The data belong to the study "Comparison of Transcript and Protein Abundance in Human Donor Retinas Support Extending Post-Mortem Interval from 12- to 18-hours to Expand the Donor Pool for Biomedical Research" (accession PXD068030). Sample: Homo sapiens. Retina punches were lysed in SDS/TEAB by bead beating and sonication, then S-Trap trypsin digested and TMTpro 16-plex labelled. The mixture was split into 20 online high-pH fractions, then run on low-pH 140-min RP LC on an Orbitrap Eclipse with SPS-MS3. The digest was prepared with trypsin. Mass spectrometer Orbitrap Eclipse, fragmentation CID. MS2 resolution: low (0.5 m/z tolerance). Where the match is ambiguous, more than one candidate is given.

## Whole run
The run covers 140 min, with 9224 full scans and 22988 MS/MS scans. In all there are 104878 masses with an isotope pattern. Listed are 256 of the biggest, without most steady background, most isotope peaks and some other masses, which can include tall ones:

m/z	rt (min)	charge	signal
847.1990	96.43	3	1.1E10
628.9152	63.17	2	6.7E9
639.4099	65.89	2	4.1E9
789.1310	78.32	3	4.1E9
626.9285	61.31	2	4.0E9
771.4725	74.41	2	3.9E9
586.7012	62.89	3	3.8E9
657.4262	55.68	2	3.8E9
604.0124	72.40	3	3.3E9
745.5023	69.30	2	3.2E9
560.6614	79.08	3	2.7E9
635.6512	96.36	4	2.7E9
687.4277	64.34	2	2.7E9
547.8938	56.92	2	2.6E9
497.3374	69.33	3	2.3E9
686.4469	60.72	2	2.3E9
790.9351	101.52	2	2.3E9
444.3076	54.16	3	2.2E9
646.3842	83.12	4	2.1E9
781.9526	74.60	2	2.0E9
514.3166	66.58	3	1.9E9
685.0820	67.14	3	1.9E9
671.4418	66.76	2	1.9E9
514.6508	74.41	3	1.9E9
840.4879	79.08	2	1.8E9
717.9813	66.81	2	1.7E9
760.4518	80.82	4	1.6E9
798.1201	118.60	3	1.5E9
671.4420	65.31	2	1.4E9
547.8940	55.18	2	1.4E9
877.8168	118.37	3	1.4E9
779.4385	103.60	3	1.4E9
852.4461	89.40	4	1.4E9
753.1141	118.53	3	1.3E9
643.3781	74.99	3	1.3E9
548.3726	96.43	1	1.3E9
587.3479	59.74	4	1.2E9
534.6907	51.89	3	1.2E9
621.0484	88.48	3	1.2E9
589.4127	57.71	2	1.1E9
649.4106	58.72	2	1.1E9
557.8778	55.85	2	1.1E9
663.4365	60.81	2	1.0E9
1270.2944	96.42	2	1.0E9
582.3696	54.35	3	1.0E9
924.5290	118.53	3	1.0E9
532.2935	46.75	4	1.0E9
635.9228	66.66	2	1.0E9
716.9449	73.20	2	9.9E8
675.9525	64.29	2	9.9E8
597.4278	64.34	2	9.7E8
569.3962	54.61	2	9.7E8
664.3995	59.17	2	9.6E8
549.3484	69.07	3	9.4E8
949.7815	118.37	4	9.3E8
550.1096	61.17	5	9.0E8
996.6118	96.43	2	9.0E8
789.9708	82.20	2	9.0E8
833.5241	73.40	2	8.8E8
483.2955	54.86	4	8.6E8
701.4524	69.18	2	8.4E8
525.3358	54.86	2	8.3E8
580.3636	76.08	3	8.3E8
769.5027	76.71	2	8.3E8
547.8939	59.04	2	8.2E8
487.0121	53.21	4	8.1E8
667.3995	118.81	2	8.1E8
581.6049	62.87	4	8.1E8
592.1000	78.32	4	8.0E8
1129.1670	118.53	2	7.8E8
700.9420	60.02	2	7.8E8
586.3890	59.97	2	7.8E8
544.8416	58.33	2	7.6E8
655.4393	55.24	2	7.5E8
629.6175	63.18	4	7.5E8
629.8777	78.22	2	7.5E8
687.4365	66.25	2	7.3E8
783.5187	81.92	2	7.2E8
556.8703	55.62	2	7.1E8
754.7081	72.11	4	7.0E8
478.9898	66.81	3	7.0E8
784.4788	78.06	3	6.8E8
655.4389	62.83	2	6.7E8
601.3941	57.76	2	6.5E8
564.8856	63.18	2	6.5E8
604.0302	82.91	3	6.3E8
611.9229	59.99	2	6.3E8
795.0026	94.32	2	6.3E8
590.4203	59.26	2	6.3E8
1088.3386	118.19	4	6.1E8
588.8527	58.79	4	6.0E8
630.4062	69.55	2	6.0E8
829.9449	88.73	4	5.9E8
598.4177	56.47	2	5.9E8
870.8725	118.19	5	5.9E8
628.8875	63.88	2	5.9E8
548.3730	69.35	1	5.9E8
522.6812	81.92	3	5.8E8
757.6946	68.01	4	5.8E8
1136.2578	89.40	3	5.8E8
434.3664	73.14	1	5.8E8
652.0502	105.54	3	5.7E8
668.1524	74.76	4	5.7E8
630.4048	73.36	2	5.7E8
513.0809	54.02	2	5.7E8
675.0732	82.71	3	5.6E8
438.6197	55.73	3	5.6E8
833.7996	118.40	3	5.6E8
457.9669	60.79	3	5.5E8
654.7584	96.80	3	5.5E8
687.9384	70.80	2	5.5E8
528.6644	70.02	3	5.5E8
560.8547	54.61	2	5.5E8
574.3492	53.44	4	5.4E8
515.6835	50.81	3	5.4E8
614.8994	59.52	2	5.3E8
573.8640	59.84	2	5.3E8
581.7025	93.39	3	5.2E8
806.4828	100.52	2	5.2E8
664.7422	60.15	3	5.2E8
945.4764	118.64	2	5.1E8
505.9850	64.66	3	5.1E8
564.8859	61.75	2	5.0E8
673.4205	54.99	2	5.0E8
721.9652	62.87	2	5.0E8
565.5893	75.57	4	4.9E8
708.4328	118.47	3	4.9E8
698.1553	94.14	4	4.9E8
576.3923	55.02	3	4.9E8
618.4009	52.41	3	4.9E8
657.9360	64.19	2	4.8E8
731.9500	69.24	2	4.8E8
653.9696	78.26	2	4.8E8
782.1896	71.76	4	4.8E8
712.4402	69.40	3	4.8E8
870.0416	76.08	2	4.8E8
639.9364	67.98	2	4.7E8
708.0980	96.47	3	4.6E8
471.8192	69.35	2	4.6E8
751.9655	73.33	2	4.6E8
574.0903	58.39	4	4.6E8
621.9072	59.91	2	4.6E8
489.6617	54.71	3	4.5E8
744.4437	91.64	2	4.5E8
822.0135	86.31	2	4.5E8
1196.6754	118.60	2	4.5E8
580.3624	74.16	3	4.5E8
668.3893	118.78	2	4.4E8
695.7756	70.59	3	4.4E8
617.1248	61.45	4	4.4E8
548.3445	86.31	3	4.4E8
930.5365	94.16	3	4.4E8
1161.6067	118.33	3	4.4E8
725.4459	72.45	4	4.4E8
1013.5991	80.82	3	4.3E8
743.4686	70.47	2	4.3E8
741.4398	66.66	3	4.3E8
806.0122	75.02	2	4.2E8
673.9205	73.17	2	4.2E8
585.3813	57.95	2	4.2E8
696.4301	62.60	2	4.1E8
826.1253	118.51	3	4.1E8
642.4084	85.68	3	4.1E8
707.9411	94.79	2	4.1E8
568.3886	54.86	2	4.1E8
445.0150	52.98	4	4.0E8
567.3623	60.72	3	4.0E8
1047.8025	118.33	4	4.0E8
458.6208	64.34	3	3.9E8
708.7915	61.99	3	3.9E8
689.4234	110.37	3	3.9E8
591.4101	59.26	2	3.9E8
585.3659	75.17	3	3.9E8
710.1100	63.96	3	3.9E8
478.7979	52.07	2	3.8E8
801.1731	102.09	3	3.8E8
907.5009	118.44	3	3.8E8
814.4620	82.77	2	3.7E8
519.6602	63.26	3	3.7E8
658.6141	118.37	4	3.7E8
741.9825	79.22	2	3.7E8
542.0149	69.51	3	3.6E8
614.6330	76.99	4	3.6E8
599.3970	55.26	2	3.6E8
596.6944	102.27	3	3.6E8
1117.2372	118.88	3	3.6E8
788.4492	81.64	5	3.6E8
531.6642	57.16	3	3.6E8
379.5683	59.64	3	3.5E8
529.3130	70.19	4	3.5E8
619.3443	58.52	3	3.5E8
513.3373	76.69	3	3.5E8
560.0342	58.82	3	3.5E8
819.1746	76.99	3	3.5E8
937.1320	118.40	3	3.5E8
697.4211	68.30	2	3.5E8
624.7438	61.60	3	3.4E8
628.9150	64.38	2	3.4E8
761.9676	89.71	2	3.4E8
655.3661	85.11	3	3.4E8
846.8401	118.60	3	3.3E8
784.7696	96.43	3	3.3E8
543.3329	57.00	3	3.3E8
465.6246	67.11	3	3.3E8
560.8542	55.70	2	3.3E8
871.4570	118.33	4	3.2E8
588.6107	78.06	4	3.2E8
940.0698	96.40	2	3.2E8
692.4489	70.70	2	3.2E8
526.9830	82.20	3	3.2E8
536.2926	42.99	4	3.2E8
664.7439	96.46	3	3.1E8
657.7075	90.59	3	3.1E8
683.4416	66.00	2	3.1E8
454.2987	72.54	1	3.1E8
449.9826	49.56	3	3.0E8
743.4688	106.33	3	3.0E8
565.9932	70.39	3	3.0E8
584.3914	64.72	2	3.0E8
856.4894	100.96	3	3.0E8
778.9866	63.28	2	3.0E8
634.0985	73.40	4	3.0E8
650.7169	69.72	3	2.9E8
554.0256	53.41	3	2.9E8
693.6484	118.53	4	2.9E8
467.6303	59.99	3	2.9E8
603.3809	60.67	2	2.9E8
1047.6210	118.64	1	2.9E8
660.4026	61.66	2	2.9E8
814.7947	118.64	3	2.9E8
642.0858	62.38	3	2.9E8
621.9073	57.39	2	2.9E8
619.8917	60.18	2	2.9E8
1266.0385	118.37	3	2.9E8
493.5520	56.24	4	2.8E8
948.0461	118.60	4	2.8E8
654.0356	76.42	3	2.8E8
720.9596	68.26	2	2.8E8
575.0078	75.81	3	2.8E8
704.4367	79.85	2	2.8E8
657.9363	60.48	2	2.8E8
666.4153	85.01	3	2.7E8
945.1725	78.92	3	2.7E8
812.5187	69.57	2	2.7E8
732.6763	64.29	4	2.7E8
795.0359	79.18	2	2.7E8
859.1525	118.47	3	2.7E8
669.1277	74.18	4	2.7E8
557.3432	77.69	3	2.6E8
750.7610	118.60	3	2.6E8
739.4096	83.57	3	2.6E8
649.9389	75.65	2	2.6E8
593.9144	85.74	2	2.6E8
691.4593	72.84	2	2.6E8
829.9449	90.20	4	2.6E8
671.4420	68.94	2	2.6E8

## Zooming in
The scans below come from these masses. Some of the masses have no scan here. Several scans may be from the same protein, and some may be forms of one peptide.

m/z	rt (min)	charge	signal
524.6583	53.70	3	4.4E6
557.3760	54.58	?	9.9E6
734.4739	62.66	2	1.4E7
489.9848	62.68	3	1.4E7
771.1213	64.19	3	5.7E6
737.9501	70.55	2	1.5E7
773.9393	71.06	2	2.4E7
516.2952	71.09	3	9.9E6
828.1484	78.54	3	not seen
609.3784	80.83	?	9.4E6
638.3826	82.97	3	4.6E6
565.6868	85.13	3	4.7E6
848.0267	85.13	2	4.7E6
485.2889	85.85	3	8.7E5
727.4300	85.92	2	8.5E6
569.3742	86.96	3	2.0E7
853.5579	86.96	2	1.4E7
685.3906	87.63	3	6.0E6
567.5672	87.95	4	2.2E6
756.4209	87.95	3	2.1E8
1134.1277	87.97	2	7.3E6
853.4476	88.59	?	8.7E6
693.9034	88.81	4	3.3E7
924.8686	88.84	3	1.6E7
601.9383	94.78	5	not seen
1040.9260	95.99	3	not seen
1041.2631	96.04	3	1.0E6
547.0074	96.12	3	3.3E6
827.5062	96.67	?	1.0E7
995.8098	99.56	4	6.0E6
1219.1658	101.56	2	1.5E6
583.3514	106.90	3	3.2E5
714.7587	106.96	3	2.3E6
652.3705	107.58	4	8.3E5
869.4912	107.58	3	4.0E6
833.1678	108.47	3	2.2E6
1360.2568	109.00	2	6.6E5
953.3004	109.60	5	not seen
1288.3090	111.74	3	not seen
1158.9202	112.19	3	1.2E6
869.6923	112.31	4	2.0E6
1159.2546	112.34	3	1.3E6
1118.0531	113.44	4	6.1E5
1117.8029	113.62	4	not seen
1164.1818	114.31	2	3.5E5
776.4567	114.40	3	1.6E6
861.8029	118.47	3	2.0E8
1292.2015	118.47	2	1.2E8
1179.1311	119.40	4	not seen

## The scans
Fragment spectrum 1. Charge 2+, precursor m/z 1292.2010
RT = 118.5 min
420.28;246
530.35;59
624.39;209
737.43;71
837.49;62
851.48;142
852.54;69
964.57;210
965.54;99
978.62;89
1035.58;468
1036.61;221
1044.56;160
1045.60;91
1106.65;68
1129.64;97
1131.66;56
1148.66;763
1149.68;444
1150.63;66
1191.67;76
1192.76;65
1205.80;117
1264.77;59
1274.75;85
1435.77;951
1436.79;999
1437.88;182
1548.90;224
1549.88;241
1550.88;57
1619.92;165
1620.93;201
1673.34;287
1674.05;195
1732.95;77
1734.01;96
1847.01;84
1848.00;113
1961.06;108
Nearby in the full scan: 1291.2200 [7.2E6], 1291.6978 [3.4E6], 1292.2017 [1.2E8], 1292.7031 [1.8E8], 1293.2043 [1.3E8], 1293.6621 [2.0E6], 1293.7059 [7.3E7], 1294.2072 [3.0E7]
Rank 1: (tmtpro)-N(deam)GFLNLALPFFGFSEPLAAPR
P(correct): 0.85
What each peak is: 420.28 = b(1), 624.39 = b(3) or y(6), 737.43 = b(4), 851.48 = b(5), 852.54 = b(5) isotope, 964.57 = b(6), 965.54 = b(6) isotope, 1035.58 = b(7), 1036.61 = b(7) isotope, 1044.56 = y(10), 1045.60 = y(10) isotope, 1131.66 = b(8)-NH3, 1148.66 = b(8), 1149.68 = b(8) isotope, 1191.67 = y(11), 1192.76 = y(11) isotope, 1435.77 = y(13), 1436.79 = y(13) isotope, 1548.90 = y(14), 1549.88 = y(14) isotope, 1619.92 = y(15), 1620.93 = y(15) isotope, 1732.95 = y(16), 1734.01 = y(16) isotope, 1847.01 = y(17), 1848.00 = y(17) isotope

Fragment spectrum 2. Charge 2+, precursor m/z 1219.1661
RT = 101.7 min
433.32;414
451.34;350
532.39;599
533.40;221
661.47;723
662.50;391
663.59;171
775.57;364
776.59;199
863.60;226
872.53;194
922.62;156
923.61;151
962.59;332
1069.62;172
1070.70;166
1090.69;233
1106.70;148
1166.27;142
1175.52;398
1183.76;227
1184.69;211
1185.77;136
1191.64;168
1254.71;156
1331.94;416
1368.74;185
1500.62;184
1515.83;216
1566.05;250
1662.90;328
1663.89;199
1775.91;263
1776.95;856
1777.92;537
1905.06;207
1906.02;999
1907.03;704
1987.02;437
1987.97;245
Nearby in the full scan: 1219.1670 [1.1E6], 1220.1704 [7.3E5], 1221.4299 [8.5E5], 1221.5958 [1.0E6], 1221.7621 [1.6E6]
Rank 1: (tmtpro)-QVPNESFFN(deam)FFNPLK(tmtpro)
P(correct): 0.85
What each peak is: 433.32 = b(1), 451.34 = y(1), 532.39 = b(2), 533.40 = b(2) isotope, 661.47 = y(3), 662.50 = y(3) isotope, 775.57 = y(4), 776.59 = y(4) isotope, 872.53 = b(5), 922.62 = y(5), 1069.62 = y(6), 1106.70 = b(7), 1184.69 = y(7), 1185.77 = y(7) isotope, 1331.94 = y(8), 1368.74 = b(9), 1515.83 = b(10), 1566.05 = y(10), 1662.90 = b(11), 1663.89 = b(11) isotope, 1776.95 = b(12), 1777.92 = b(12) isotope, 1906.02 = y(13), 1907.03 = y(13) isotope, 1987.02 = b(14), 1987.97 = b(14) isotope

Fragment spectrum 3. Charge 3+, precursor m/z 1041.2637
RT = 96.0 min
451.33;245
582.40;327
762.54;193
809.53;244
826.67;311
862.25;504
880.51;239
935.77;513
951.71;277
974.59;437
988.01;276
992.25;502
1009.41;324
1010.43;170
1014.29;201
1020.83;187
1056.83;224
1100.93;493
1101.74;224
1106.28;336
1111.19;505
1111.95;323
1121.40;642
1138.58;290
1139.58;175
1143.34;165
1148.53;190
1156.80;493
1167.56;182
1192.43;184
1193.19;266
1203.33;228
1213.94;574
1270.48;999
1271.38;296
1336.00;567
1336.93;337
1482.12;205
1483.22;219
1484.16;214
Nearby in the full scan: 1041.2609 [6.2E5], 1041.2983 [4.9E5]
Rank 1: (tmtpro)-TLK(tmtpro)PGTMSVQAFLEEANLMK(tmtpro) selected as M+1
P(correct): 0.99
What each peak is: 451.33 = y(1), 582.40 = y(2), 762.54 = b(9)++, 809.53 = y(4), 826.67 = b(10)++, 862.25 = b(11)++, 880.51 = y(5), 935.77 = b(12)++, 951.71 = b(3), 992.25 = b(13)++, 1009.41 = y(6), 1010.43 = y(6) isotope, 1056.83 = b(14)++, 1121.40 = b(15)++, 1138.58 = y(7), 1139.58 = y(7) isotope, 1156.80 = b(16)++, 1213.94 = b(17)++, 1270.48 = b(18)++, 1336.00 = b(19)++

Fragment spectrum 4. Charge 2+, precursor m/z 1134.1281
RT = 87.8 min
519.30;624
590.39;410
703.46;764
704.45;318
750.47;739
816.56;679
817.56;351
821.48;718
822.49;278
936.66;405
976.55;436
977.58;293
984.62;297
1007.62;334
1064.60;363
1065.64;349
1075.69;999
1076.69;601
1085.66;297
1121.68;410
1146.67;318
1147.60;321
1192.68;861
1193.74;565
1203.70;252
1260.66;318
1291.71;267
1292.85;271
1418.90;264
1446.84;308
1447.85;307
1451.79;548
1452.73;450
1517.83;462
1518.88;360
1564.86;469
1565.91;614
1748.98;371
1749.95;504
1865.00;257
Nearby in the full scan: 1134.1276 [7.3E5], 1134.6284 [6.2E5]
Rank 1: (tmtpro)-VDAILC(cam)VAGGWAGGNAK(tmtpro)
P(correct): 0.99
What each peak is: 519.30 = b(2), 590.39 = b(3), 703.46 = b(4), 704.45 = b(4) isotope, 750.47 = y(5), 816.56 = b(5), 817.56 = b(5) isotope, 821.48 = y(6), 822.49 = y(6) isotope, 976.55 = b(6), 977.58 = b(6) isotope, 1007.62 = y(7), 1064.60 = y(8), 1075.69 = b(7), 1076.69 = b(7) isotope, 1121.68 = y(9), 1146.67 = b(8), 1192.68 = y(10), 1193.74 = y(10) isotope, 1203.70 = b(9), 1260.66 = b(10), 1291.71 = y(11), 1292.85 = y(11) isotope, 1418.90 = a(11), 1446.84 = b(11), 1447.85 = b(11) isotope, 1451.79 = y(12), 1452.73 = y(12) isotope, 1517.83 = b(12), 1518.88 = b(12) isotope, 1564.86 = y(13), 1748.98 = y(15)

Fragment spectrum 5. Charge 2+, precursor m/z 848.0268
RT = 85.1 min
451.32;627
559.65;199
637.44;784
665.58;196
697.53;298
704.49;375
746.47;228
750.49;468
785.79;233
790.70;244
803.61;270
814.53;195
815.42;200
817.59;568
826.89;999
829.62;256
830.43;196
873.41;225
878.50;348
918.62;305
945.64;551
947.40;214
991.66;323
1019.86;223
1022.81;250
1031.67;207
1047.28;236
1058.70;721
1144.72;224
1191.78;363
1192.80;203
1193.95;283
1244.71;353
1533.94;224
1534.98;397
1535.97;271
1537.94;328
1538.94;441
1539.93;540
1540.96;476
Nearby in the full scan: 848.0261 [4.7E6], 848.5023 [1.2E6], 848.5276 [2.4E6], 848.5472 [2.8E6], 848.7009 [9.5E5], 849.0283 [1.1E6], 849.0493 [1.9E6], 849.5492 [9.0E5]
Rank 1: (tmtpro)-AQSLLQLWK(tmtpro)
P(correct): 0.99
What each peak is: 451.32 = y(1), 637.44 = y(2), 704.49 = b(4), 750.49 = y(3), 817.59 = b(5), 878.50 = y(4), 945.64 = b(6), 991.66 = y(5), 1058.70 = b(7), 1191.78 = y(7), 1192.80 = y(7) isotope, 1244.71 = b(8)

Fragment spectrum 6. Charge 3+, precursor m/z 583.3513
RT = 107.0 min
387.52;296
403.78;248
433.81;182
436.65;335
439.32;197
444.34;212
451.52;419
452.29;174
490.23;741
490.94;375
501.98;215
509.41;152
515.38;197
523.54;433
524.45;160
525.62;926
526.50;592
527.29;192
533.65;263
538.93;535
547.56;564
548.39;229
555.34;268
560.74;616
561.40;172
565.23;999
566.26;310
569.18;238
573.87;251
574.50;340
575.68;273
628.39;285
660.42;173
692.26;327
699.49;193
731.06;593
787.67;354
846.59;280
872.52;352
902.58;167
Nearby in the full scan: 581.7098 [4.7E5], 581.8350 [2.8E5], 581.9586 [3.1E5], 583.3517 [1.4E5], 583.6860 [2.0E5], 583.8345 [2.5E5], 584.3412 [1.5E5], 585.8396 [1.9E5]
Rank 1: (tmtpro)-LQNLEFALNLLR
P(correct): 0.90
What each peak is: 515.38 = y(4), 525.62 = b(6)++, 560.74 = b(7)++, 628.39 = y(5), 660.42 = b(3), 699.49 = y(6), 731.06 = b(10)++, 787.67 = b(11)++, 846.59 = y(7), 902.58 = b(5)

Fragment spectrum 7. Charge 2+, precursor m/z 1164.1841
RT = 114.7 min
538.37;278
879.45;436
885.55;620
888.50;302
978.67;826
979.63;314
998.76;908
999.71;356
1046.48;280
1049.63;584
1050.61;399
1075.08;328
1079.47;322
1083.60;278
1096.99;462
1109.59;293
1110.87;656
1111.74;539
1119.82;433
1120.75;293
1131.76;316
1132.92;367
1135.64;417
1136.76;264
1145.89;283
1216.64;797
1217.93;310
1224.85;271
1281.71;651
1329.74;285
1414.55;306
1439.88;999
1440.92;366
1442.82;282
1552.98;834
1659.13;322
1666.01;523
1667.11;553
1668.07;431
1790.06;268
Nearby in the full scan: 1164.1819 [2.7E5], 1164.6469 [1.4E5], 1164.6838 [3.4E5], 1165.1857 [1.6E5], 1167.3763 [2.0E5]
Rank 1: TGVTGPYVLGTGLILYALSK(tmtpro)
P(correct): 0.90
What each peak is: 538.37 = y(2), 885.55 = y(5), 888.50 = b(9), 998.76 = y(6), 999.71 = y(6) isotope, 1046.48 = b(11), 1111.74 = y(7), 1216.64 = b(13), 1224.85 = y(8), 1281.71 = y(9), 1329.74 = b(14), 1439.88 = y(11), 1440.92 = y(11) isotope, 1442.82 = b(15), 1552.98 = y(12), 1790.06 = b(18)

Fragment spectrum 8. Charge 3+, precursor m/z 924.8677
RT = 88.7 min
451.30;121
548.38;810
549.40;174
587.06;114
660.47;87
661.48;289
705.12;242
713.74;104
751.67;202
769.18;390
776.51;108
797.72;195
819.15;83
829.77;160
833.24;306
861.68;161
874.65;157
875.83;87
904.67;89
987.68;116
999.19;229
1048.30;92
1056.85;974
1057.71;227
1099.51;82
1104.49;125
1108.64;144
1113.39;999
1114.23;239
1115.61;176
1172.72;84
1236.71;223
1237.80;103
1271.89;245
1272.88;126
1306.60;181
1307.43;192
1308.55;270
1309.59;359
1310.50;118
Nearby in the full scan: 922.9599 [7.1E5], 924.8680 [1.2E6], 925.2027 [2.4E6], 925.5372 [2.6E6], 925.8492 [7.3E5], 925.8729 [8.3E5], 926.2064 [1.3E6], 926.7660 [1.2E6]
Rank 1: (tmtpro)-EILTLLQGVHQGAGFQDIPK(tmtpro)
P(correct): 0.99
What each peak is: 451.30 = y(1), 548.38 = y(2), 549.40 = y(2) isotope, 587.06 = b(8)++, 660.47 = b(3), 661.48 = y(3), 705.12 = b(10)++ or y(17)+++, 751.67 = y(11)++, 769.18 = b(11)++, 776.51 = y(4), 797.72 = b(12)++, 829.77 = y(13)++, 833.24 = b(13)++, 861.68 = b(14)++, 874.65 = b(5), 875.83 = b(5) isotope, 904.67 = y(5), 987.68 = b(6), 999.19 = b(16)++, 1056.85 = b(17)++, 1108.64 = y(7), 1113.39 = b(18)++, 1115.61 = b(7), 1172.72 = b(8), 1236.71 = y(9), 1237.80 = y(9) isotope, 1271.89 = b(9), 1272.88 = b(9) isotope

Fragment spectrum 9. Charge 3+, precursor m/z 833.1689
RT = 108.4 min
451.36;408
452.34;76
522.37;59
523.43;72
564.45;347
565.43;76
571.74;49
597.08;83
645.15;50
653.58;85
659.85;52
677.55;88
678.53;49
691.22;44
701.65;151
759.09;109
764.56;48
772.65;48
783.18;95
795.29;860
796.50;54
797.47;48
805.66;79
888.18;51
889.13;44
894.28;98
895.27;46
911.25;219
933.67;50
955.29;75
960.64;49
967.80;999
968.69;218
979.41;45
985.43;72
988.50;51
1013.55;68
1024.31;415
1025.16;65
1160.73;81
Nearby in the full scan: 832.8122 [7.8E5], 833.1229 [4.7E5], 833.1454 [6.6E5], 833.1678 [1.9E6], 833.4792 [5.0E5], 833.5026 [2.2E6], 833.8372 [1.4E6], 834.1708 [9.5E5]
Rank 1: (tmtpro)-QVLSDLSIQIYQQLIK(tmtpro)
P(correct): 0.99
What each peak is: 451.36 = y(1), 452.34 = y(1) isotope, 564.45 = y(2), 565.43 = y(2) isotope, 645.15 = b(9)++, 677.55 = y(3), 678.53 = y(3) isotope, 701.65 = b(10)++, 783.18 = b(11)++, 805.66 = y(4), 911.25 = b(13)++, 933.67 = y(5), 960.64 = b(6), 967.80 = b(14)++, 1024.31 = b(15)++, 1160.73 = b(8)

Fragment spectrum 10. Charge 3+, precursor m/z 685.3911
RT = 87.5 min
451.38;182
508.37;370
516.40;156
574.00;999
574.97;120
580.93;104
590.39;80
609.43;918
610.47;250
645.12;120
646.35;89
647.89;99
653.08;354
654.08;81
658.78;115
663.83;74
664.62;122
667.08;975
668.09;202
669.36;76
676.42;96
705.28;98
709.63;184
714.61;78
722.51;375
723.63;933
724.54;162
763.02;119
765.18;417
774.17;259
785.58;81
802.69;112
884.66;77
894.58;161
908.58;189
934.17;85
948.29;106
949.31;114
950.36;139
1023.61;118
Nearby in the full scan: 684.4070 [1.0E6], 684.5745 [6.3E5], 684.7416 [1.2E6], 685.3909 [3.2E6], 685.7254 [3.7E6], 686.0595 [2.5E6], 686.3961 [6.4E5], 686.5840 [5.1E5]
Rank 1: (tmtpro)-LVETFHDWITGK(tmtpro)
P(correct): 0.99
What each peak is: 451.38 = y(1), 508.37 = y(2), 516.40 = b(6)++, 574.00 = b(7)++, 580.93 = y(7)++, 609.43 = y(3), 610.47 = y(3) isotope, 667.08 = b(8)++, 714.61 = b(9)-H2O++, 722.51 = y(4), 723.63 = b(9)++, 765.18 = b(10)-H2O++, 774.17 = b(10)++, 802.69 = b(11)++, 894.58 = b(5), 908.58 = y(5), 1023.61 = y(6)

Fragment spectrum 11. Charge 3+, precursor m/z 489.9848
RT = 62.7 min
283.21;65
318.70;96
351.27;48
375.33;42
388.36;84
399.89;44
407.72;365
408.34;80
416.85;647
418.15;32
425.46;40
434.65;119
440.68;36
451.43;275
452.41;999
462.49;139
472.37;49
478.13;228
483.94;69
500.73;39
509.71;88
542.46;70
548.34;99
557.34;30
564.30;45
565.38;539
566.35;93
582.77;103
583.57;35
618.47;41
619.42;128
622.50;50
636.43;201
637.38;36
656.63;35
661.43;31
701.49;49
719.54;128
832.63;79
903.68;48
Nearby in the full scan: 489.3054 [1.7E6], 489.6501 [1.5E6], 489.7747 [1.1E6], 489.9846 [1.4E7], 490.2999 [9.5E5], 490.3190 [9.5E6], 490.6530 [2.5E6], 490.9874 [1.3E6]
Rank 1: (tmtpro)-IISTLANK(tmtpro)
P(correct): 0.99
What each peak is: 283.21 = y(2)++, 318.70 = y(3)++, 351.27 = b(4)-H2O++, 375.33 = y(4)++, 407.72 = b(5)-H2O++, 416.85 = b(5)++, 451.43 = y(1), 452.41 = b(6)++, 509.71 = b(7)++, 548.34 = y(2)-NH3, 565.38 = y(2), 566.35 = y(2) isotope, 619.42 = y(3)-NH3, 636.43 = y(3), 637.38 = y(3) isotope, 701.49 = b(4)-H2O, 719.54 = b(4), 832.63 = b(5), 903.68 = b(6)

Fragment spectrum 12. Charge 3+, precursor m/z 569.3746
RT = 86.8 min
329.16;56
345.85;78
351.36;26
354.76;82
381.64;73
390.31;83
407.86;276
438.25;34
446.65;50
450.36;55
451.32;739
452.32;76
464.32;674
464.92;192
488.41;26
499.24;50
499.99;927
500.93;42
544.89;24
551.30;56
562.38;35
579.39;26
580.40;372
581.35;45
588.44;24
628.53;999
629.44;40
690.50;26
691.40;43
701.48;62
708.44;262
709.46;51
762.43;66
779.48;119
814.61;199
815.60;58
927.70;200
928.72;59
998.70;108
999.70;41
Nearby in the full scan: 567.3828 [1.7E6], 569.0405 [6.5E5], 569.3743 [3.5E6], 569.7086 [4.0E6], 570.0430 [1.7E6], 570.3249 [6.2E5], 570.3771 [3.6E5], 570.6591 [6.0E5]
Rank 1: (tmtpro)-ALVLLIAQEK(tmtpro)
P(correct): 0.99
What each peak is: 354.76 = y(3)++, 390.31 = y(4)++, 407.86 = b(5)++, 451.32 = y(1), 452.32 = y(1) isotope, 464.32 = b(6)++, 499.99 = b(7)++, 562.38 = y(2)-H2O, 580.40 = y(2), 581.35 = y(2) isotope, 588.44 = b(3), 628.53 = b(9)++, 690.50 = y(3)-H2O, 691.40 = y(3)-NH3, 701.48 = b(4), 708.44 = y(3), 709.46 = y(3) isotope, 762.43 = y(4)-NH3, 779.48 = y(4), 814.61 = b(5), 815.60 = b(5) isotope, 927.70 = b(6), 928.72 = b(6) isotope, 998.70 = b(7), 999.70 = b(7) isotope

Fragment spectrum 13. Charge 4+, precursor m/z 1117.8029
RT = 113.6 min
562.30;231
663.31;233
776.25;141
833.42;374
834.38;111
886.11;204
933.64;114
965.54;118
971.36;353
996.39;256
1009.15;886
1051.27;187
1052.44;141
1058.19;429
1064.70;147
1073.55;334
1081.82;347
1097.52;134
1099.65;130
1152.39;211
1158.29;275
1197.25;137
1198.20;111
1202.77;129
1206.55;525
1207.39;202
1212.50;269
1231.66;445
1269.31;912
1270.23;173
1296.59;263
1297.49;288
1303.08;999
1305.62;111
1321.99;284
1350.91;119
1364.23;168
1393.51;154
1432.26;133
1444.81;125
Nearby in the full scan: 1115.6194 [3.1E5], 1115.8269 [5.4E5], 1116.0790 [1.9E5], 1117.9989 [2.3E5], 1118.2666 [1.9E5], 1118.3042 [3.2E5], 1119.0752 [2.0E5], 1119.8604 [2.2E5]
Rank 1: (tmtpro)-C(cam)PHPLTFDVNNPLHLDYVM(ox)AAANLFAQTYGLTGSQDR selected as M+1
P(correct): 0.85
What each peak is: 562.30 = y(5) or b(2), 663.31 = y(6), 776.25 = y(7), 833.42 = y(8), 834.38 = y(8) isotope, 886.11 = b(20)+++, 971.36 = b(23)+++, 996.39 = y(9), 1009.15 = b(24)+++, 1058.19 = b(25)+++, 1081.82 = b(26)+++, 1097.52 = y(10), 1212.50 = b(29)+++, 1231.66 = b(30)+++, 1269.31 = b(31)+++, 1296.59 = y(12), 1303.08 = y(35)+++ or b(32)+++, 1321.99 = b(33)+++, 1350.91 = b(34)+++, 1393.51 = b(35)+++

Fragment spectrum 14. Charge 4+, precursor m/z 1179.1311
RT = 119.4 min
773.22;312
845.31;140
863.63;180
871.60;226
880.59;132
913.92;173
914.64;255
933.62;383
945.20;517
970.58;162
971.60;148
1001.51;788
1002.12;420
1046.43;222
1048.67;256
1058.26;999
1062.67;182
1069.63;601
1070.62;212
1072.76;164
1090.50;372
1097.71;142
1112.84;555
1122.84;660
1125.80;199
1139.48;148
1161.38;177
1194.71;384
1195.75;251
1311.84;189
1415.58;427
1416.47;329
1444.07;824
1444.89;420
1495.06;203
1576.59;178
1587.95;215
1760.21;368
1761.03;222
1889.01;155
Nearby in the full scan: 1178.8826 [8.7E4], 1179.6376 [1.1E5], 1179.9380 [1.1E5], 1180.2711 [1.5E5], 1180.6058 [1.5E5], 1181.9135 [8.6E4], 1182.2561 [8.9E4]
Rank 1: (tmtpro)-LAELNSYVPVTAYTGPLVEDFLSGFQVVVLTNTPLEDQLR selected as M+1
P(correct): 0.40
Runners-up: (tmtpro)-LAELNSYVPVTAYTGPLVEDFLSGFQVVVLTN(deam)TPLEDQLR, 0.10
What each peak is (top candidate): 773.22 = y(6), 845.31 = b(5), 1194.71 = b(8), 1195.75 = b(8) isotope, 1415.58 = y(25)++, 1444.07 = y(26)++, 1495.06 = b(25)++, 1760.21 = y(32)++

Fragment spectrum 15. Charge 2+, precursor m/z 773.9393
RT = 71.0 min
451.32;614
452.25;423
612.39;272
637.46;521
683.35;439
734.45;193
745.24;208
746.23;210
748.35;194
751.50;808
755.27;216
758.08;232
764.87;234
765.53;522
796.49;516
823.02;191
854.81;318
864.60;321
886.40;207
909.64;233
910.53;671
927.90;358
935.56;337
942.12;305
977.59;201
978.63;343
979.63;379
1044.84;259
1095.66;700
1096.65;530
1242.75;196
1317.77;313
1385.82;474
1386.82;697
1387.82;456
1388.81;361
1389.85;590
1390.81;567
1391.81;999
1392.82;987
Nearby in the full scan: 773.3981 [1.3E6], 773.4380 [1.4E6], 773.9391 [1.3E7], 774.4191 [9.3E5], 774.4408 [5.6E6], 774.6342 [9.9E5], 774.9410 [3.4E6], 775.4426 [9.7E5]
Rank 1: (tmtpro)-FC(cam)ALNWK(tmtpro)
P(correct): 0.99
What each peak is: 451.32 = y(1), 612.39 = b(2), 637.46 = y(2), 683.35 = b(3), 734.45 = y(3)-NH3, 751.50 = y(3), 764.87 = parent-H2O++, 796.49 = b(4), 864.60 = y(4), 910.53 = b(5), 935.56 = y(5), 1095.66 = y(6)

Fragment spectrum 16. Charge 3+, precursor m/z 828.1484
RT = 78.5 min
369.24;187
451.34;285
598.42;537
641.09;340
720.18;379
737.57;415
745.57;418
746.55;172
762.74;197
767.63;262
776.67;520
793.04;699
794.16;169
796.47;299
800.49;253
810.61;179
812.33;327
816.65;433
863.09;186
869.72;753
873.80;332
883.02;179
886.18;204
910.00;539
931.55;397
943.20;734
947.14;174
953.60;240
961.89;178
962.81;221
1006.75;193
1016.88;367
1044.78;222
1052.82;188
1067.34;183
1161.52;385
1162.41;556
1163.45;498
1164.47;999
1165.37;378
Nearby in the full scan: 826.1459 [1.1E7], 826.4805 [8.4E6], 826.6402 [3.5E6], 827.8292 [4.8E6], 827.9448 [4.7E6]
Rank 1: (tmtpro)-K(tmtpro)PGNFQGTLDAFFK(tmtpro)
P(correct): 0.99
What each peak is: 369.24 = b(1)++, 451.34 = y(1), 598.42 = y(2), 641.09 = b(6)++, 720.18 = b(8)++, 737.57 = b(1), 745.57 = y(3), 746.55 = y(3) isotope, 767.63 = b(9)-H2O++, 776.67 = b(9)++, 796.47 = y(11)++, 816.65 = y(4) or b(2)-H2O, 869.72 = b(11)++, 873.80 = y(13)++, 931.55 = y(5), 943.20 = b(12)++, 1016.88 = b(13)++, 1044.78 = y(6)

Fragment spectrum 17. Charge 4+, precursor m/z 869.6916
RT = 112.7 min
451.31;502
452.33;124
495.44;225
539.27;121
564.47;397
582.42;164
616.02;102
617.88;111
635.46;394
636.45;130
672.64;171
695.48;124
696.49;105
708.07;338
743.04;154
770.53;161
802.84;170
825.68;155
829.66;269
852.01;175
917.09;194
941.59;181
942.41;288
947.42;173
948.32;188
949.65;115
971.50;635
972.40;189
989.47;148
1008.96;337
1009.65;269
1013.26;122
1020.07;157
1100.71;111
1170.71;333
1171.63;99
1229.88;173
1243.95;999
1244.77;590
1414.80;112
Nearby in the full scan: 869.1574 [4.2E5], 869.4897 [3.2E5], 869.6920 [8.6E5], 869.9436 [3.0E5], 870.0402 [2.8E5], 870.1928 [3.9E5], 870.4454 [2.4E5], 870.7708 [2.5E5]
Rank 1: (tmtpro)-IEQLC(cam)SGAAYC(cam)QFMDM(ox)LFPGSIALK(tmtpro) selected as M+1
P(correct): 0.30
Runners-up: (tmtpro)-IEQLC(cam)SGAAYC(cam)QFM(ox)DMLFPGSIALK(tmtpro) selected as M+1, 0.25
What each peak is (top candidate): 451.31 = y(1), 452.33 = y(1) isotope, 495.44 = y(7)++, 564.47 = y(2), 582.42 = b(8)++, 635.46 = y(3), 636.45 = y(3) isotope, 770.53 = b(4)-H2O, 917.09 = b(13)++, 948.32 = b(5), 989.47 = y(7), 1243.95 = b(18)++

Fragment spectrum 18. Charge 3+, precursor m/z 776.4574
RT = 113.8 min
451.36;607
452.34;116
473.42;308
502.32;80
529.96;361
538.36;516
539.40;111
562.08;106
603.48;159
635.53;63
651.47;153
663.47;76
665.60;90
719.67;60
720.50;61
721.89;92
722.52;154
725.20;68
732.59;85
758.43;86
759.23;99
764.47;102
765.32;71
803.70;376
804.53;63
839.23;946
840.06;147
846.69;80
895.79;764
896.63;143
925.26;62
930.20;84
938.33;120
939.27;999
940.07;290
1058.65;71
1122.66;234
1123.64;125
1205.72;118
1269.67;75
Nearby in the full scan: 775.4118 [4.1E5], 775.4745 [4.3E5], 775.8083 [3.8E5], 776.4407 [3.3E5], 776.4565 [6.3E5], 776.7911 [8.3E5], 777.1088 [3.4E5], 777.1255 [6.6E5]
Rank 1: TGVTGPYVLGTGLILYALSK(tmtpro)
P(correct): 0.90
What each peak is: 451.36 = y(1), 452.34 = y(1) isotope, 473.42 = b(10)++, 538.36 = y(2), 539.40 = y(2) isotope, 651.47 = y(3), 665.60 = b(14)++, 720.50 = y(11)++, 721.89 = b(15)++, 722.52 = y(4), 803.70 = b(16)++, 839.23 = b(17)++, 895.79 = b(18)++, 930.20 = b(19)-H2O++, 939.27 = b(19)++

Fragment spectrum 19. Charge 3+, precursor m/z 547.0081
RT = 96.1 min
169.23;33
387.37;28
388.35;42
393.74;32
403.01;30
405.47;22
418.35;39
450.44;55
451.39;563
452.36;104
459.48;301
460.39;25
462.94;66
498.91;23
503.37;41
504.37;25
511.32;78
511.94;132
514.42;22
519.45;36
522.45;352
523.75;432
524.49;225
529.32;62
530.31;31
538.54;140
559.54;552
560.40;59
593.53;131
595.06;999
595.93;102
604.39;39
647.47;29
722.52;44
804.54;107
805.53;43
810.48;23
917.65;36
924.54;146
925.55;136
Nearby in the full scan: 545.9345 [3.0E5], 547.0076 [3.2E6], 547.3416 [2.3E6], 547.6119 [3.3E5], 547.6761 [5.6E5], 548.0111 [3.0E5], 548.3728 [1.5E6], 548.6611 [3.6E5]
Rank 1: (tmtpro)-WLSLLEAAK(tmtpro)
P(correct): 0.99
What each peak is: 403.01 = b(4)++, 418.35 = y(5)++, 450.44 = b(5)-H2O++, 451.39 = y(1), 452.36 = y(1) isotope, 459.48 = b(5)++, 522.45 = y(2), 523.75 = b(6)++, 559.54 = b(7)++, 593.53 = y(3), 595.06 = b(8)++, 604.39 = b(2), 722.52 = y(4), 804.54 = b(4), 805.53 = b(4) isotope, 917.65 = b(5)

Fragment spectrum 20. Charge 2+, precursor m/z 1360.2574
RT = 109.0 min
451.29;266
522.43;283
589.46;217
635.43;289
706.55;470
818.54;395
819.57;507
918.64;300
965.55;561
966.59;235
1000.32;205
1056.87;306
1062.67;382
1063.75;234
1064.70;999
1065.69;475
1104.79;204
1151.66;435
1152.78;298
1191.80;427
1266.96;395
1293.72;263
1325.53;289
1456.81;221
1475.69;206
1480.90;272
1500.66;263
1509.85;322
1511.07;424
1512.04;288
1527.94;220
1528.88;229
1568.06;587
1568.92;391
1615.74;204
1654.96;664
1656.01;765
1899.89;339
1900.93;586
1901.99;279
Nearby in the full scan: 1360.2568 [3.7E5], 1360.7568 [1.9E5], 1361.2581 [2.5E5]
Rank 1: (tmtpro)-NAVTQFVSSMSASADVLALAK(tmtpro) selected as M+1
P(correct): 0.99
What each peak is: 451.29 = y(1), 522.43 = y(2), 589.46 = b(3), 635.43 = y(3), 706.55 = y(4), 818.54 = b(5), 819.57 = y(5), 918.64 = y(6), 965.55 = b(6), 966.59 = b(6) isotope, 1064.70 = b(7), 1065.69 = b(7) isotope, 1104.79 = y(8), 1151.66 = b(8), 1152.78 = b(8) isotope, 1191.80 = y(9), 1456.81 = b(11), 1480.90 = y(12), 1509.85 = b(12)-H2O, 1527.94 = b(12), 1528.88 = b(12) isotope, 1568.06 = y(13), 1568.92 = y(13) isotope, 1654.96 = y(14), 1656.01 = y(14) isotope, 1899.89 = b(16), 1900.93 = y(16), 1901.99 = y(16) isotope

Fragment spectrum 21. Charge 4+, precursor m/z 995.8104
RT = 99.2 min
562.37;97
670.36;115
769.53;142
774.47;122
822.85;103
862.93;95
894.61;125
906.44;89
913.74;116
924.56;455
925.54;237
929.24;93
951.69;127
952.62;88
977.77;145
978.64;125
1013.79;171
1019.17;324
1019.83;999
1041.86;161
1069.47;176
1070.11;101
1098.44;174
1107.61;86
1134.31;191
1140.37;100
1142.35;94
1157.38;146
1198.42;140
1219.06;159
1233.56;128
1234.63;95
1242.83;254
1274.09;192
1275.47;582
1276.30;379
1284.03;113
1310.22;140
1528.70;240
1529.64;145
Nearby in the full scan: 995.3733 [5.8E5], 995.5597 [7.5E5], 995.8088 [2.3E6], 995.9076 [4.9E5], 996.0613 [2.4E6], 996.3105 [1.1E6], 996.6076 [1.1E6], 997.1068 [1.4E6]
Rank 1: unassigned

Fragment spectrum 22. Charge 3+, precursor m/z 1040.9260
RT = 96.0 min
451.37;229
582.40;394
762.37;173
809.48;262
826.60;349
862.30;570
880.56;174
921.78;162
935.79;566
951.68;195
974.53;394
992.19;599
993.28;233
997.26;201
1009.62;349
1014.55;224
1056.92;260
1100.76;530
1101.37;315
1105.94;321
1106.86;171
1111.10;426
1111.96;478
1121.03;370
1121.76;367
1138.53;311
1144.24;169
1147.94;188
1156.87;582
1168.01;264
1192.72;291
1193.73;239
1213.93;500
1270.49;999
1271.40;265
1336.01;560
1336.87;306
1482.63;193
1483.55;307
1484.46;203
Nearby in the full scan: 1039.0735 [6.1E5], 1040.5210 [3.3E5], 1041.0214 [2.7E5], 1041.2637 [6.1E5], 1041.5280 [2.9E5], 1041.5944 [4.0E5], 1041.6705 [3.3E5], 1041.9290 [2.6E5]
Rank 1: (tmtpro)-TLK(tmtpro)PGTMSVQAFLEEANLMK(tmtpro)
P(correct): 0.99
What each peak is: 451.37 = y(1), 582.40 = y(2), 762.37 = b(9)++, 809.48 = y(4), 826.60 = b(10)++, 862.30 = b(11)++, 880.56 = y(5), 935.79 = b(12)++, 951.68 = b(3), 992.19 = b(13)++, 1009.62 = y(6), 1056.92 = b(14)++, 1121.03 = b(15)++, 1138.53 = y(7), 1147.94 = b(16)-H2O++, 1156.87 = b(16)++, 1213.93 = b(17)++, 1270.49 = b(18)++, 1336.01 = b(19)++

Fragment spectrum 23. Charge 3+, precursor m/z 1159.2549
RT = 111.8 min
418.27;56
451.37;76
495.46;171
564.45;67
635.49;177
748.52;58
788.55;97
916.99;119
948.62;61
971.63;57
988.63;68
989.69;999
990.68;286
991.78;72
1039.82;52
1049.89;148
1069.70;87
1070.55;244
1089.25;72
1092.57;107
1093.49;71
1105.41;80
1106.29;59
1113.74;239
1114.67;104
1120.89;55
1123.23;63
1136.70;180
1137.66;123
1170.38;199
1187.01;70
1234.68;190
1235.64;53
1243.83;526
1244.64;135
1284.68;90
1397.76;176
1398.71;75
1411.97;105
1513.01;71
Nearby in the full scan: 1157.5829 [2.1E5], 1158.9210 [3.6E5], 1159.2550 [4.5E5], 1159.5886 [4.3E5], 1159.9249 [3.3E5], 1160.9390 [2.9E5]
Rank 1: (tmtpro)-IEQLC(cam)SGAAYC(cam)QFM(ox)DMLFPGSIALK(tmtpro) selected as M+1
P(correct): 0.60
Runners-up: (tmtpro)-IEQLC(cam)SGAAYC(cam)QFMDM(ox)LFPGSIALK(tmtpro) selected as M+1, 0.40
What each peak is (top candidate): 451.37 = y(1), 495.46 = y(7)++, 564.45 = y(2), 635.49 = y(3), 788.55 = b(4), 916.99 = b(13)++, 948.62 = b(5), 971.63 = y(7)-H2O, 989.69 = y(7), 1039.82 = y(15)++, 1092.57 = b(7), 1093.49 = b(7) isotope, 1113.74 = b(16)++, 1136.70 = y(8), 1137.66 = y(8) isotope, 1170.38 = b(17)++, 1234.68 = b(9), 1235.64 = b(9) isotope, 1243.83 = b(18)++, 1397.76 = b(10), 1398.71 = b(10) isotope, 1411.97 = b(22)-H2O++, 1513.01 = b(24)++

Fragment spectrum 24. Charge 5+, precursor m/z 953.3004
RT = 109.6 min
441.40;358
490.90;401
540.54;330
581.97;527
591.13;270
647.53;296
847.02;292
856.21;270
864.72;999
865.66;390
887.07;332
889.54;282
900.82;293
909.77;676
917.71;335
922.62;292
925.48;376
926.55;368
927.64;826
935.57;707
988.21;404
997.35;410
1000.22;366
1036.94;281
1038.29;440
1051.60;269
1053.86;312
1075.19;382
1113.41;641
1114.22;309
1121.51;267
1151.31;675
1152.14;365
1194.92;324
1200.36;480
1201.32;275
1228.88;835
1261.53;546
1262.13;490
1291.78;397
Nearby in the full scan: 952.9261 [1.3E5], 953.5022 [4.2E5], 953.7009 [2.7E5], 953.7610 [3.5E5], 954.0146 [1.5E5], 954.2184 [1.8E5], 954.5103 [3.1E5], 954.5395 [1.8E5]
Rank 1: no reliable match

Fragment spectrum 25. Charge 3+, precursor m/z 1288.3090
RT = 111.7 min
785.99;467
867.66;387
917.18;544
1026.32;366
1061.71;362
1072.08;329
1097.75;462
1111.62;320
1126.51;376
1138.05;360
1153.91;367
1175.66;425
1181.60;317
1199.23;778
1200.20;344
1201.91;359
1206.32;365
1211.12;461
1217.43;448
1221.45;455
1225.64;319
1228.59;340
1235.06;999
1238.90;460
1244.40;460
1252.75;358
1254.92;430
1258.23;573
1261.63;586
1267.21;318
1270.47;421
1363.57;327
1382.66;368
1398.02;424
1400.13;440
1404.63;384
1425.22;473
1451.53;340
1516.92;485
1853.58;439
Rank 1: (tmtpro)-TFDVNNPLHLDYVM(ox)AAANLFAQTYGLTGSQDR
P(correct): 0.80
What each peak is: 785.99 = b(11)++, 867.66 = b(12)++, 917.18 = b(13)++, 1026.32 = b(15)++, 1061.71 = b(16)++, 1225.64 = y(11)

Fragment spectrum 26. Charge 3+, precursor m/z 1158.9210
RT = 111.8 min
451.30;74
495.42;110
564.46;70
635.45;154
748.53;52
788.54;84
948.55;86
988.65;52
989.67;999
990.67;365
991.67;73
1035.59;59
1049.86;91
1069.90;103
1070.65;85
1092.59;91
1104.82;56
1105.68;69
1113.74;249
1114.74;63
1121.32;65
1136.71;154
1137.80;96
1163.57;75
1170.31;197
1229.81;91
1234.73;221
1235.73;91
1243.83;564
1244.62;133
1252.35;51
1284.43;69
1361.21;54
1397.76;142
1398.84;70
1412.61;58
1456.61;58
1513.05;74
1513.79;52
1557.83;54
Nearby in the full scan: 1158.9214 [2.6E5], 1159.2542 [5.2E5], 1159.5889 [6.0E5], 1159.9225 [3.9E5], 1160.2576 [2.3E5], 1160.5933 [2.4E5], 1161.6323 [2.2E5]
Rank 1: (tmtpro)-IEQLC(cam)SGAAYC(cam)QFM(ox)DMLFPGSIALK(tmtpro)
P(correct): 0.55
Runners-up: (tmtpro)-IEQLC(cam)SGAAYC(cam)QFMDM(ox)LFPGSIALK(tmtpro), 0.45
What each peak is (top candidate): 451.30 = y(1), 495.42 = y(7)++, 564.46 = y(2), 635.45 = y(3), 748.53 = y(4), 788.54 = b(4), 948.55 = b(5), 989.67 = y(7), 1035.59 = b(6), 1092.59 = b(7), 1113.74 = b(16)++, 1121.32 = y(16)++, 1136.71 = y(8), 1137.80 = y(8) isotope, 1163.57 = b(8), 1170.31 = b(17)++, 1234.73 = b(9) or b(18)-H2O++, 1243.83 = b(18)++, 1397.76 = b(10), 1398.84 = b(10) isotope, 1557.83 = b(11)

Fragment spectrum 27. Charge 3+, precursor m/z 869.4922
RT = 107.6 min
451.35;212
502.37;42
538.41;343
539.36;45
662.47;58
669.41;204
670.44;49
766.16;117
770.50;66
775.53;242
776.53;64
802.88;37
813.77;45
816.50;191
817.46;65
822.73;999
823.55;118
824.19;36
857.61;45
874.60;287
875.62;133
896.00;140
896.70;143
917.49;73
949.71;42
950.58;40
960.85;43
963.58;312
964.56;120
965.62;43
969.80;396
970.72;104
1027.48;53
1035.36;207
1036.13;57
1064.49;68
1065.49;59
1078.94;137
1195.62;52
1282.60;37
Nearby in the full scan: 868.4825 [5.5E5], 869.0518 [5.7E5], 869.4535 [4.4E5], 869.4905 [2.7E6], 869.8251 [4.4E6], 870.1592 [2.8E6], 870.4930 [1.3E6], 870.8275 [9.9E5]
Rank 1: (tmtpro)-LMIIVPTDTQNIFFMSK(tmtpro)
P(correct): 0.99
What each peak is: 451.35 = y(1), 538.41 = y(2), 539.36 = y(2) isotope, 662.47 = b(3), 669.41 = y(3), 670.44 = y(3) isotope, 766.16 = b(11)++, 775.53 = b(4), 776.53 = b(4) isotope, 816.50 = y(4), 817.46 = y(4) isotope, 822.73 = b(12)++, 874.60 = b(5), 875.62 = b(5) isotope, 896.00 = b(13)++, 963.58 = y(5), 964.56 = y(5) isotope, 969.80 = b(14)++, 1035.36 = b(15)++, 1078.94 = b(16)++

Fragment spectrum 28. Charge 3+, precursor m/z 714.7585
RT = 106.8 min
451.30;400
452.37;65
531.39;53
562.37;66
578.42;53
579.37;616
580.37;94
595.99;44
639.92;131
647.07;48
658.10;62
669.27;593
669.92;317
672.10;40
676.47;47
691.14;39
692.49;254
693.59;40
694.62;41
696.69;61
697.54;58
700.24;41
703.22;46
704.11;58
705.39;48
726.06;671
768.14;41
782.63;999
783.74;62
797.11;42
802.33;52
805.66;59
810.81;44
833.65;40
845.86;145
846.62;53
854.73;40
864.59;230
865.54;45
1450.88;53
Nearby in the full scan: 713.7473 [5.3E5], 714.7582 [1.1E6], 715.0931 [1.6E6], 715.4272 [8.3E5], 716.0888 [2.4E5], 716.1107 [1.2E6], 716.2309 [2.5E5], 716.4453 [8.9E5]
Rank 1: not identified

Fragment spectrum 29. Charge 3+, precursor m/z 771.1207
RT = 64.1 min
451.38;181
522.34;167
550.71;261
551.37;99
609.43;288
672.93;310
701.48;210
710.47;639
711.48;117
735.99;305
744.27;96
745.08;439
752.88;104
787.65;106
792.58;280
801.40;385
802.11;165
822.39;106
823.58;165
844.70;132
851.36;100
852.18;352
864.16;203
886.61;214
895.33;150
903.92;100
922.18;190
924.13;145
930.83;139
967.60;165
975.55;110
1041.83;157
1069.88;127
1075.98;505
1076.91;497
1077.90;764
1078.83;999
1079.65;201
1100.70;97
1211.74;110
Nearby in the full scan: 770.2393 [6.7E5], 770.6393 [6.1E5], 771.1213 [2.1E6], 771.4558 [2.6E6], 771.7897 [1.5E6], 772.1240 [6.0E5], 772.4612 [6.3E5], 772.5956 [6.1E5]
Rank 1: (tmtpro)-K(tmtpro)EFSPFGSITSAK(tmtpro)
P(correct): 0.99
What each peak is: 451.38 = y(1), 522.34 = y(2), 609.43 = y(3), 672.93 = b(6)++, 701.48 = b(7)++, 710.47 = y(4), 711.48 = y(4) isotope, 735.99 = b(8)-H2O++, 745.08 = b(8)++, 792.58 = b(9)-H2O++, 801.40 = b(9)++, 823.58 = y(5), 852.18 = b(10)++, 886.61 = b(11)-H2O++, 922.18 = b(12)-H2O++, 967.60 = y(7), 1100.70 = b(4), 1211.74 = y(9)

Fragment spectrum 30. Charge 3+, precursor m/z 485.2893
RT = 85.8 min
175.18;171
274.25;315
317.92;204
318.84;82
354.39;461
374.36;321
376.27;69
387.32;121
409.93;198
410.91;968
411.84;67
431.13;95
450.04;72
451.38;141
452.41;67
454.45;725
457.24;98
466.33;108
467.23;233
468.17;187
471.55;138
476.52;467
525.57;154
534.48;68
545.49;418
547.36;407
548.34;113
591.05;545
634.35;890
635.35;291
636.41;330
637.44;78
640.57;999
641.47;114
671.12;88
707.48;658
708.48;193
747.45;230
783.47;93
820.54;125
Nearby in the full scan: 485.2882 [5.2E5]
Rank 1: (tmtpro)-ALFAISC(cam)LVR
P(correct): 0.99
What each peak is: 175.18 = y(1), 274.25 = y(2), 317.92 = y(5)++, 374.36 = y(6)++, 376.27 = b(1), 387.32 = y(3), 409.93 = y(7)++, 410.91 = b(5)++, 454.45 = b(6)++, 525.57 = b(7)-H2O++, 534.48 = b(7)++, 547.36 = y(4), 548.34 = y(4) isotope, 591.05 = b(8)++, 634.35 = y(5), 635.35 = y(5) isotope, 636.41 = b(3), 637.44 = b(3) isotope, 640.57 = b(9)++, 707.48 = b(4), 708.48 = b(4) isotope, 747.45 = y(6), 820.54 = b(5)

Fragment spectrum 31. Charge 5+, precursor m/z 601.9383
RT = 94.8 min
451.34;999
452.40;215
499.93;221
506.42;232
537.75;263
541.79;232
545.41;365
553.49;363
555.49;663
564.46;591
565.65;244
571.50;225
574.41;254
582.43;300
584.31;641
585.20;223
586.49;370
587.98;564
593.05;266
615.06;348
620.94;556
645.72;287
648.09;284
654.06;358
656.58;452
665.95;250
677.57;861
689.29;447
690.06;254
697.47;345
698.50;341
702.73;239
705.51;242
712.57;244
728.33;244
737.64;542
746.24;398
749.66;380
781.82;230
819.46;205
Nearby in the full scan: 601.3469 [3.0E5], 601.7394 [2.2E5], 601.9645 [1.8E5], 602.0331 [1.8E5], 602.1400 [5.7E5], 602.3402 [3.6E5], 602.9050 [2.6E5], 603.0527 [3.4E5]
Rank 1: (tmtpro)-LEAQHQALVTLWHQLHVDMK(tmtpro)
P(correct): 0.99
What each peak is: 451.34 = y(1), 452.40 = y(1) isotope, 506.42 = b(6)++, 541.79 = b(7)++, 582.43 = y(2), 648.09 = b(9)++, 665.95 = y(14)+++, 697.47 = y(3)

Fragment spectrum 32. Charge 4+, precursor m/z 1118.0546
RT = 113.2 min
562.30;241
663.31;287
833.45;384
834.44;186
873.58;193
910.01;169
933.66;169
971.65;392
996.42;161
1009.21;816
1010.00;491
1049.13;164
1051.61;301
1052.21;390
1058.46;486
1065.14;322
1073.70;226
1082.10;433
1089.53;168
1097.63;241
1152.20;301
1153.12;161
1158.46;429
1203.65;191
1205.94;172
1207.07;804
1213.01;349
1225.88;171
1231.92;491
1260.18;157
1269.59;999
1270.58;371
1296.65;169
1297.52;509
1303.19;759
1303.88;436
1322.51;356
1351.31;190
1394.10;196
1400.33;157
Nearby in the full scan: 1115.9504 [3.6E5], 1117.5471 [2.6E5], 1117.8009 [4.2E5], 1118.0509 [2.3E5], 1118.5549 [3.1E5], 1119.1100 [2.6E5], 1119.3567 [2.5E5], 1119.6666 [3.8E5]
Rank 1: (tmtpro)-C(cam)PHPLTFDVNNPLHLDYVM(ox)AAANLFAQTYGLTGSQDR selected as M+2
P(correct): 0.85
What each peak is: 562.30 = y(5) or b(2), 663.31 = y(6), 833.45 = y(8), 834.44 = y(8) isotope, 933.66 = y(18)-H2O++, 996.42 = y(9), 1009.21 = b(24)+++, 1097.63 = y(10), 1296.65 = y(12)

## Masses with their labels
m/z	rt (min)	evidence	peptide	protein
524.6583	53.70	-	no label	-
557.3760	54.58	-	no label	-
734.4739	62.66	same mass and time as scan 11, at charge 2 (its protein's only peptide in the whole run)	(tmtpro)-IISTLANK(tmtpro)	FSD1L (rests on one peptide)
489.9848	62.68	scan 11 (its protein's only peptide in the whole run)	(tmtpro)-IISTLANK(tmtpro)	FSD1L (rests on one peptide)
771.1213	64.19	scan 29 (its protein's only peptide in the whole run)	(tmtpro)-K(tmtpro)EFSPFGSITSAK(tmtpro)	PABPC4 (rests on one peptide)
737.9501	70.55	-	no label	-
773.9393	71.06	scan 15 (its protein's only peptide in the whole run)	(tmtpro)-FC(cam)ALNWK(tmtpro)	RGN (rests on one peptide)
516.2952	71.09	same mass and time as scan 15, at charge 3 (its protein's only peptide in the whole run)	(tmtpro)-FC(cam)ALNWK(tmtpro)	RGN (rests on one peptide)
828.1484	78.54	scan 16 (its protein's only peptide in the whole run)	(tmtpro)-K(tmtpro)PGNFQGTLDAFFK(tmtpro)	SLC25A40 (rests on one peptide)
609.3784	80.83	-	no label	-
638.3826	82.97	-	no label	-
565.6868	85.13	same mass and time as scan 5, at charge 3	(tmtpro)-AQSLLQLWK(tmtpro)	SYNE2
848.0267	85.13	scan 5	(tmtpro)-AQSLLQLWK(tmtpro)	SYNE2
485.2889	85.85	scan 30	(tmtpro)-ALFAISC(cam)LVR	HSPBP1
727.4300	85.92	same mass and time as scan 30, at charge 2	(tmtpro)-ALFAISC(cam)LVR	HSPBP1
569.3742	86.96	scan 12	(tmtpro)-ALVLLIAQEK(tmtpro)	GSS
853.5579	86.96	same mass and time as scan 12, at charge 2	(tmtpro)-ALVLLIAQEK(tmtpro)	GSS
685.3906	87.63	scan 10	(tmtpro)-LVETFHDWITGK(tmtpro)	QDPR
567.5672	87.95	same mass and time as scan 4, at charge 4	(tmtpro)-VDAILC(cam)VAGGWAGGNAK(tmtpro)	QDPR
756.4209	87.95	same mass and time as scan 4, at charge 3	(tmtpro)-VDAILC(cam)VAGGWAGGNAK(tmtpro)	QDPR
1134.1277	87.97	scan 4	(tmtpro)-VDAILC(cam)VAGGWAGGNAK(tmtpro)	QDPR
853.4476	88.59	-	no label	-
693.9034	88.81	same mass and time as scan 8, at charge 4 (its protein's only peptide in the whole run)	(tmtpro)-EILTLLQGVHQGAGFQDIPK(tmtpro)	TSN (rests on one peptide)
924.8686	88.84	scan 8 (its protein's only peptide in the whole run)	(tmtpro)-EILTLLQGVHQGAGFQDIPK(tmtpro)	TSN (rests on one peptide)
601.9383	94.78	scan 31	(tmtpro)-LEAQHQALVTLWHQLHVDMK(tmtpro)	PLEC
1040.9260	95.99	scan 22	(tmtpro)-TLK(tmtpro)PGTMSVQAFLEEANLMK(tmtpro)	LYN
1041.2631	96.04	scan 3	(tmtpro)-TLK(tmtpro)PGTMSVQAFLEEANLMK(tmtpro) selected as M+1	LYN
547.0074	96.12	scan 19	(tmtpro)-WLSLLEAAK(tmtpro)	SYNE2
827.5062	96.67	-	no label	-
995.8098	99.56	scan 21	no label	-
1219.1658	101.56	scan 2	(tmtpro)-QVPNESFFN(deam)FFNPLK(tmtpro)	NAP1L4
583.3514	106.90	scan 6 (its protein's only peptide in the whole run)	(tmtpro)-LQNLEFALNLLR	PPL (rests on one peptide)
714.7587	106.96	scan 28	no label	-
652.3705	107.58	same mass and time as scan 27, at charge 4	(tmtpro)-LMIIVPTDTQNIFFMSK(tmtpro)	SERPINA3
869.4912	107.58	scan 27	(tmtpro)-LMIIVPTDTQNIFFMSK(tmtpro)	SERPINA3
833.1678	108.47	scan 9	(tmtpro)-QVLSDLSIQIYQQLIK(tmtpro)	MYO5B
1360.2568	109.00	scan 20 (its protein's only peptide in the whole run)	(tmtpro)-NAVTQFVSSMSASADVLALAK(tmtpro) selected as M+1	UQCRFS1P1 (or a close relative) (rests on one peptide)
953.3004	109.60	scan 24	no label	-
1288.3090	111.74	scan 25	(tmtpro)-TFDVNNPLHLDYVM(ox)AAANLFAQTYGLTGSQDR (uncertain)	UBA1, if the peptide is right
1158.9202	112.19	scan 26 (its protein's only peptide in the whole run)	(tmtpro)-IEQLC(cam)SGAAYC(cam)QFM(ox)DMLFPGSIALK(tmtpro) (site uncertain)	MAPRE1 (rests on one peptide)
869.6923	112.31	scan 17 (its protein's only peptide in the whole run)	(tmtpro)-IEQLC(cam)SGAAYC(cam)QFMDM(ox)LFPGSIALK(tmtpro) selected as M+1 (only a guess)	MAPRE1, if the peptide is right (rests on one peptide)
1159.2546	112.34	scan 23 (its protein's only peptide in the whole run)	(tmtpro)-IEQLC(cam)SGAAYC(cam)QFM(ox)DMLFPGSIALK(tmtpro) selected as M+1 (site uncertain)	MAPRE1 (rests on one peptide)
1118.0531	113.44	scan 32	(tmtpro)-C(cam)PHPLTFDVNNPLHLDYVM(ox)AAANLFAQTYGLTGSQDR selected as M+2	UBA1
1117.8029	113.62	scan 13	(tmtpro)-C(cam)PHPLTFDVNNPLHLDYVM(ox)AAANLFAQTYGLTGSQDR selected as M+1	UBA1
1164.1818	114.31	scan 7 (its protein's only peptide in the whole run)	TGVTGPYVLGTGLILYALSK(tmtpro)	ATP5PB (rests on one peptide)
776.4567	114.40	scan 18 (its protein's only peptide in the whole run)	TGVTGPYVLGTGLILYALSK(tmtpro)	ATP5PB (rests on one peptide)
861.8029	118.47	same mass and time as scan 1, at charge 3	(tmtpro)-N(deam)GFLNLALPFFGFSEPLAAPR	UBA1
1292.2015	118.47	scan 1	(tmtpro)-N(deam)GFLNLALPFFGFSEPLAAPR	UBA1
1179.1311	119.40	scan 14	(tmtpro)-LAELNSYVPVTAYTGPLVEDFLSGFQVVVLTNTPLEDQLR selected as M+1 (only a guess)	UBA1, if the peptide is right

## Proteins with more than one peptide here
- Scans 1, 13 and 32: 2 peptides of Ubiquitin-like modifier-activating enzyme 1 (UBA1, P22314). These scans cover residues 748-784 and 924-944 of its 1058 residues. Scans 14 and 25 may belong here too.
- Scans 4 and 10: 2 peptides of Dihydropteridine reductase (QDPR, P09417). These scans cover residues 80-96 and 208-219 of its 244 residues.
- Scans 5 and 19: 2 peptides of Nesprin-2 (SYNE2, Q8WXH0). These scans cover residues 3450-3458 and 5380-5388 of its 6885 residues.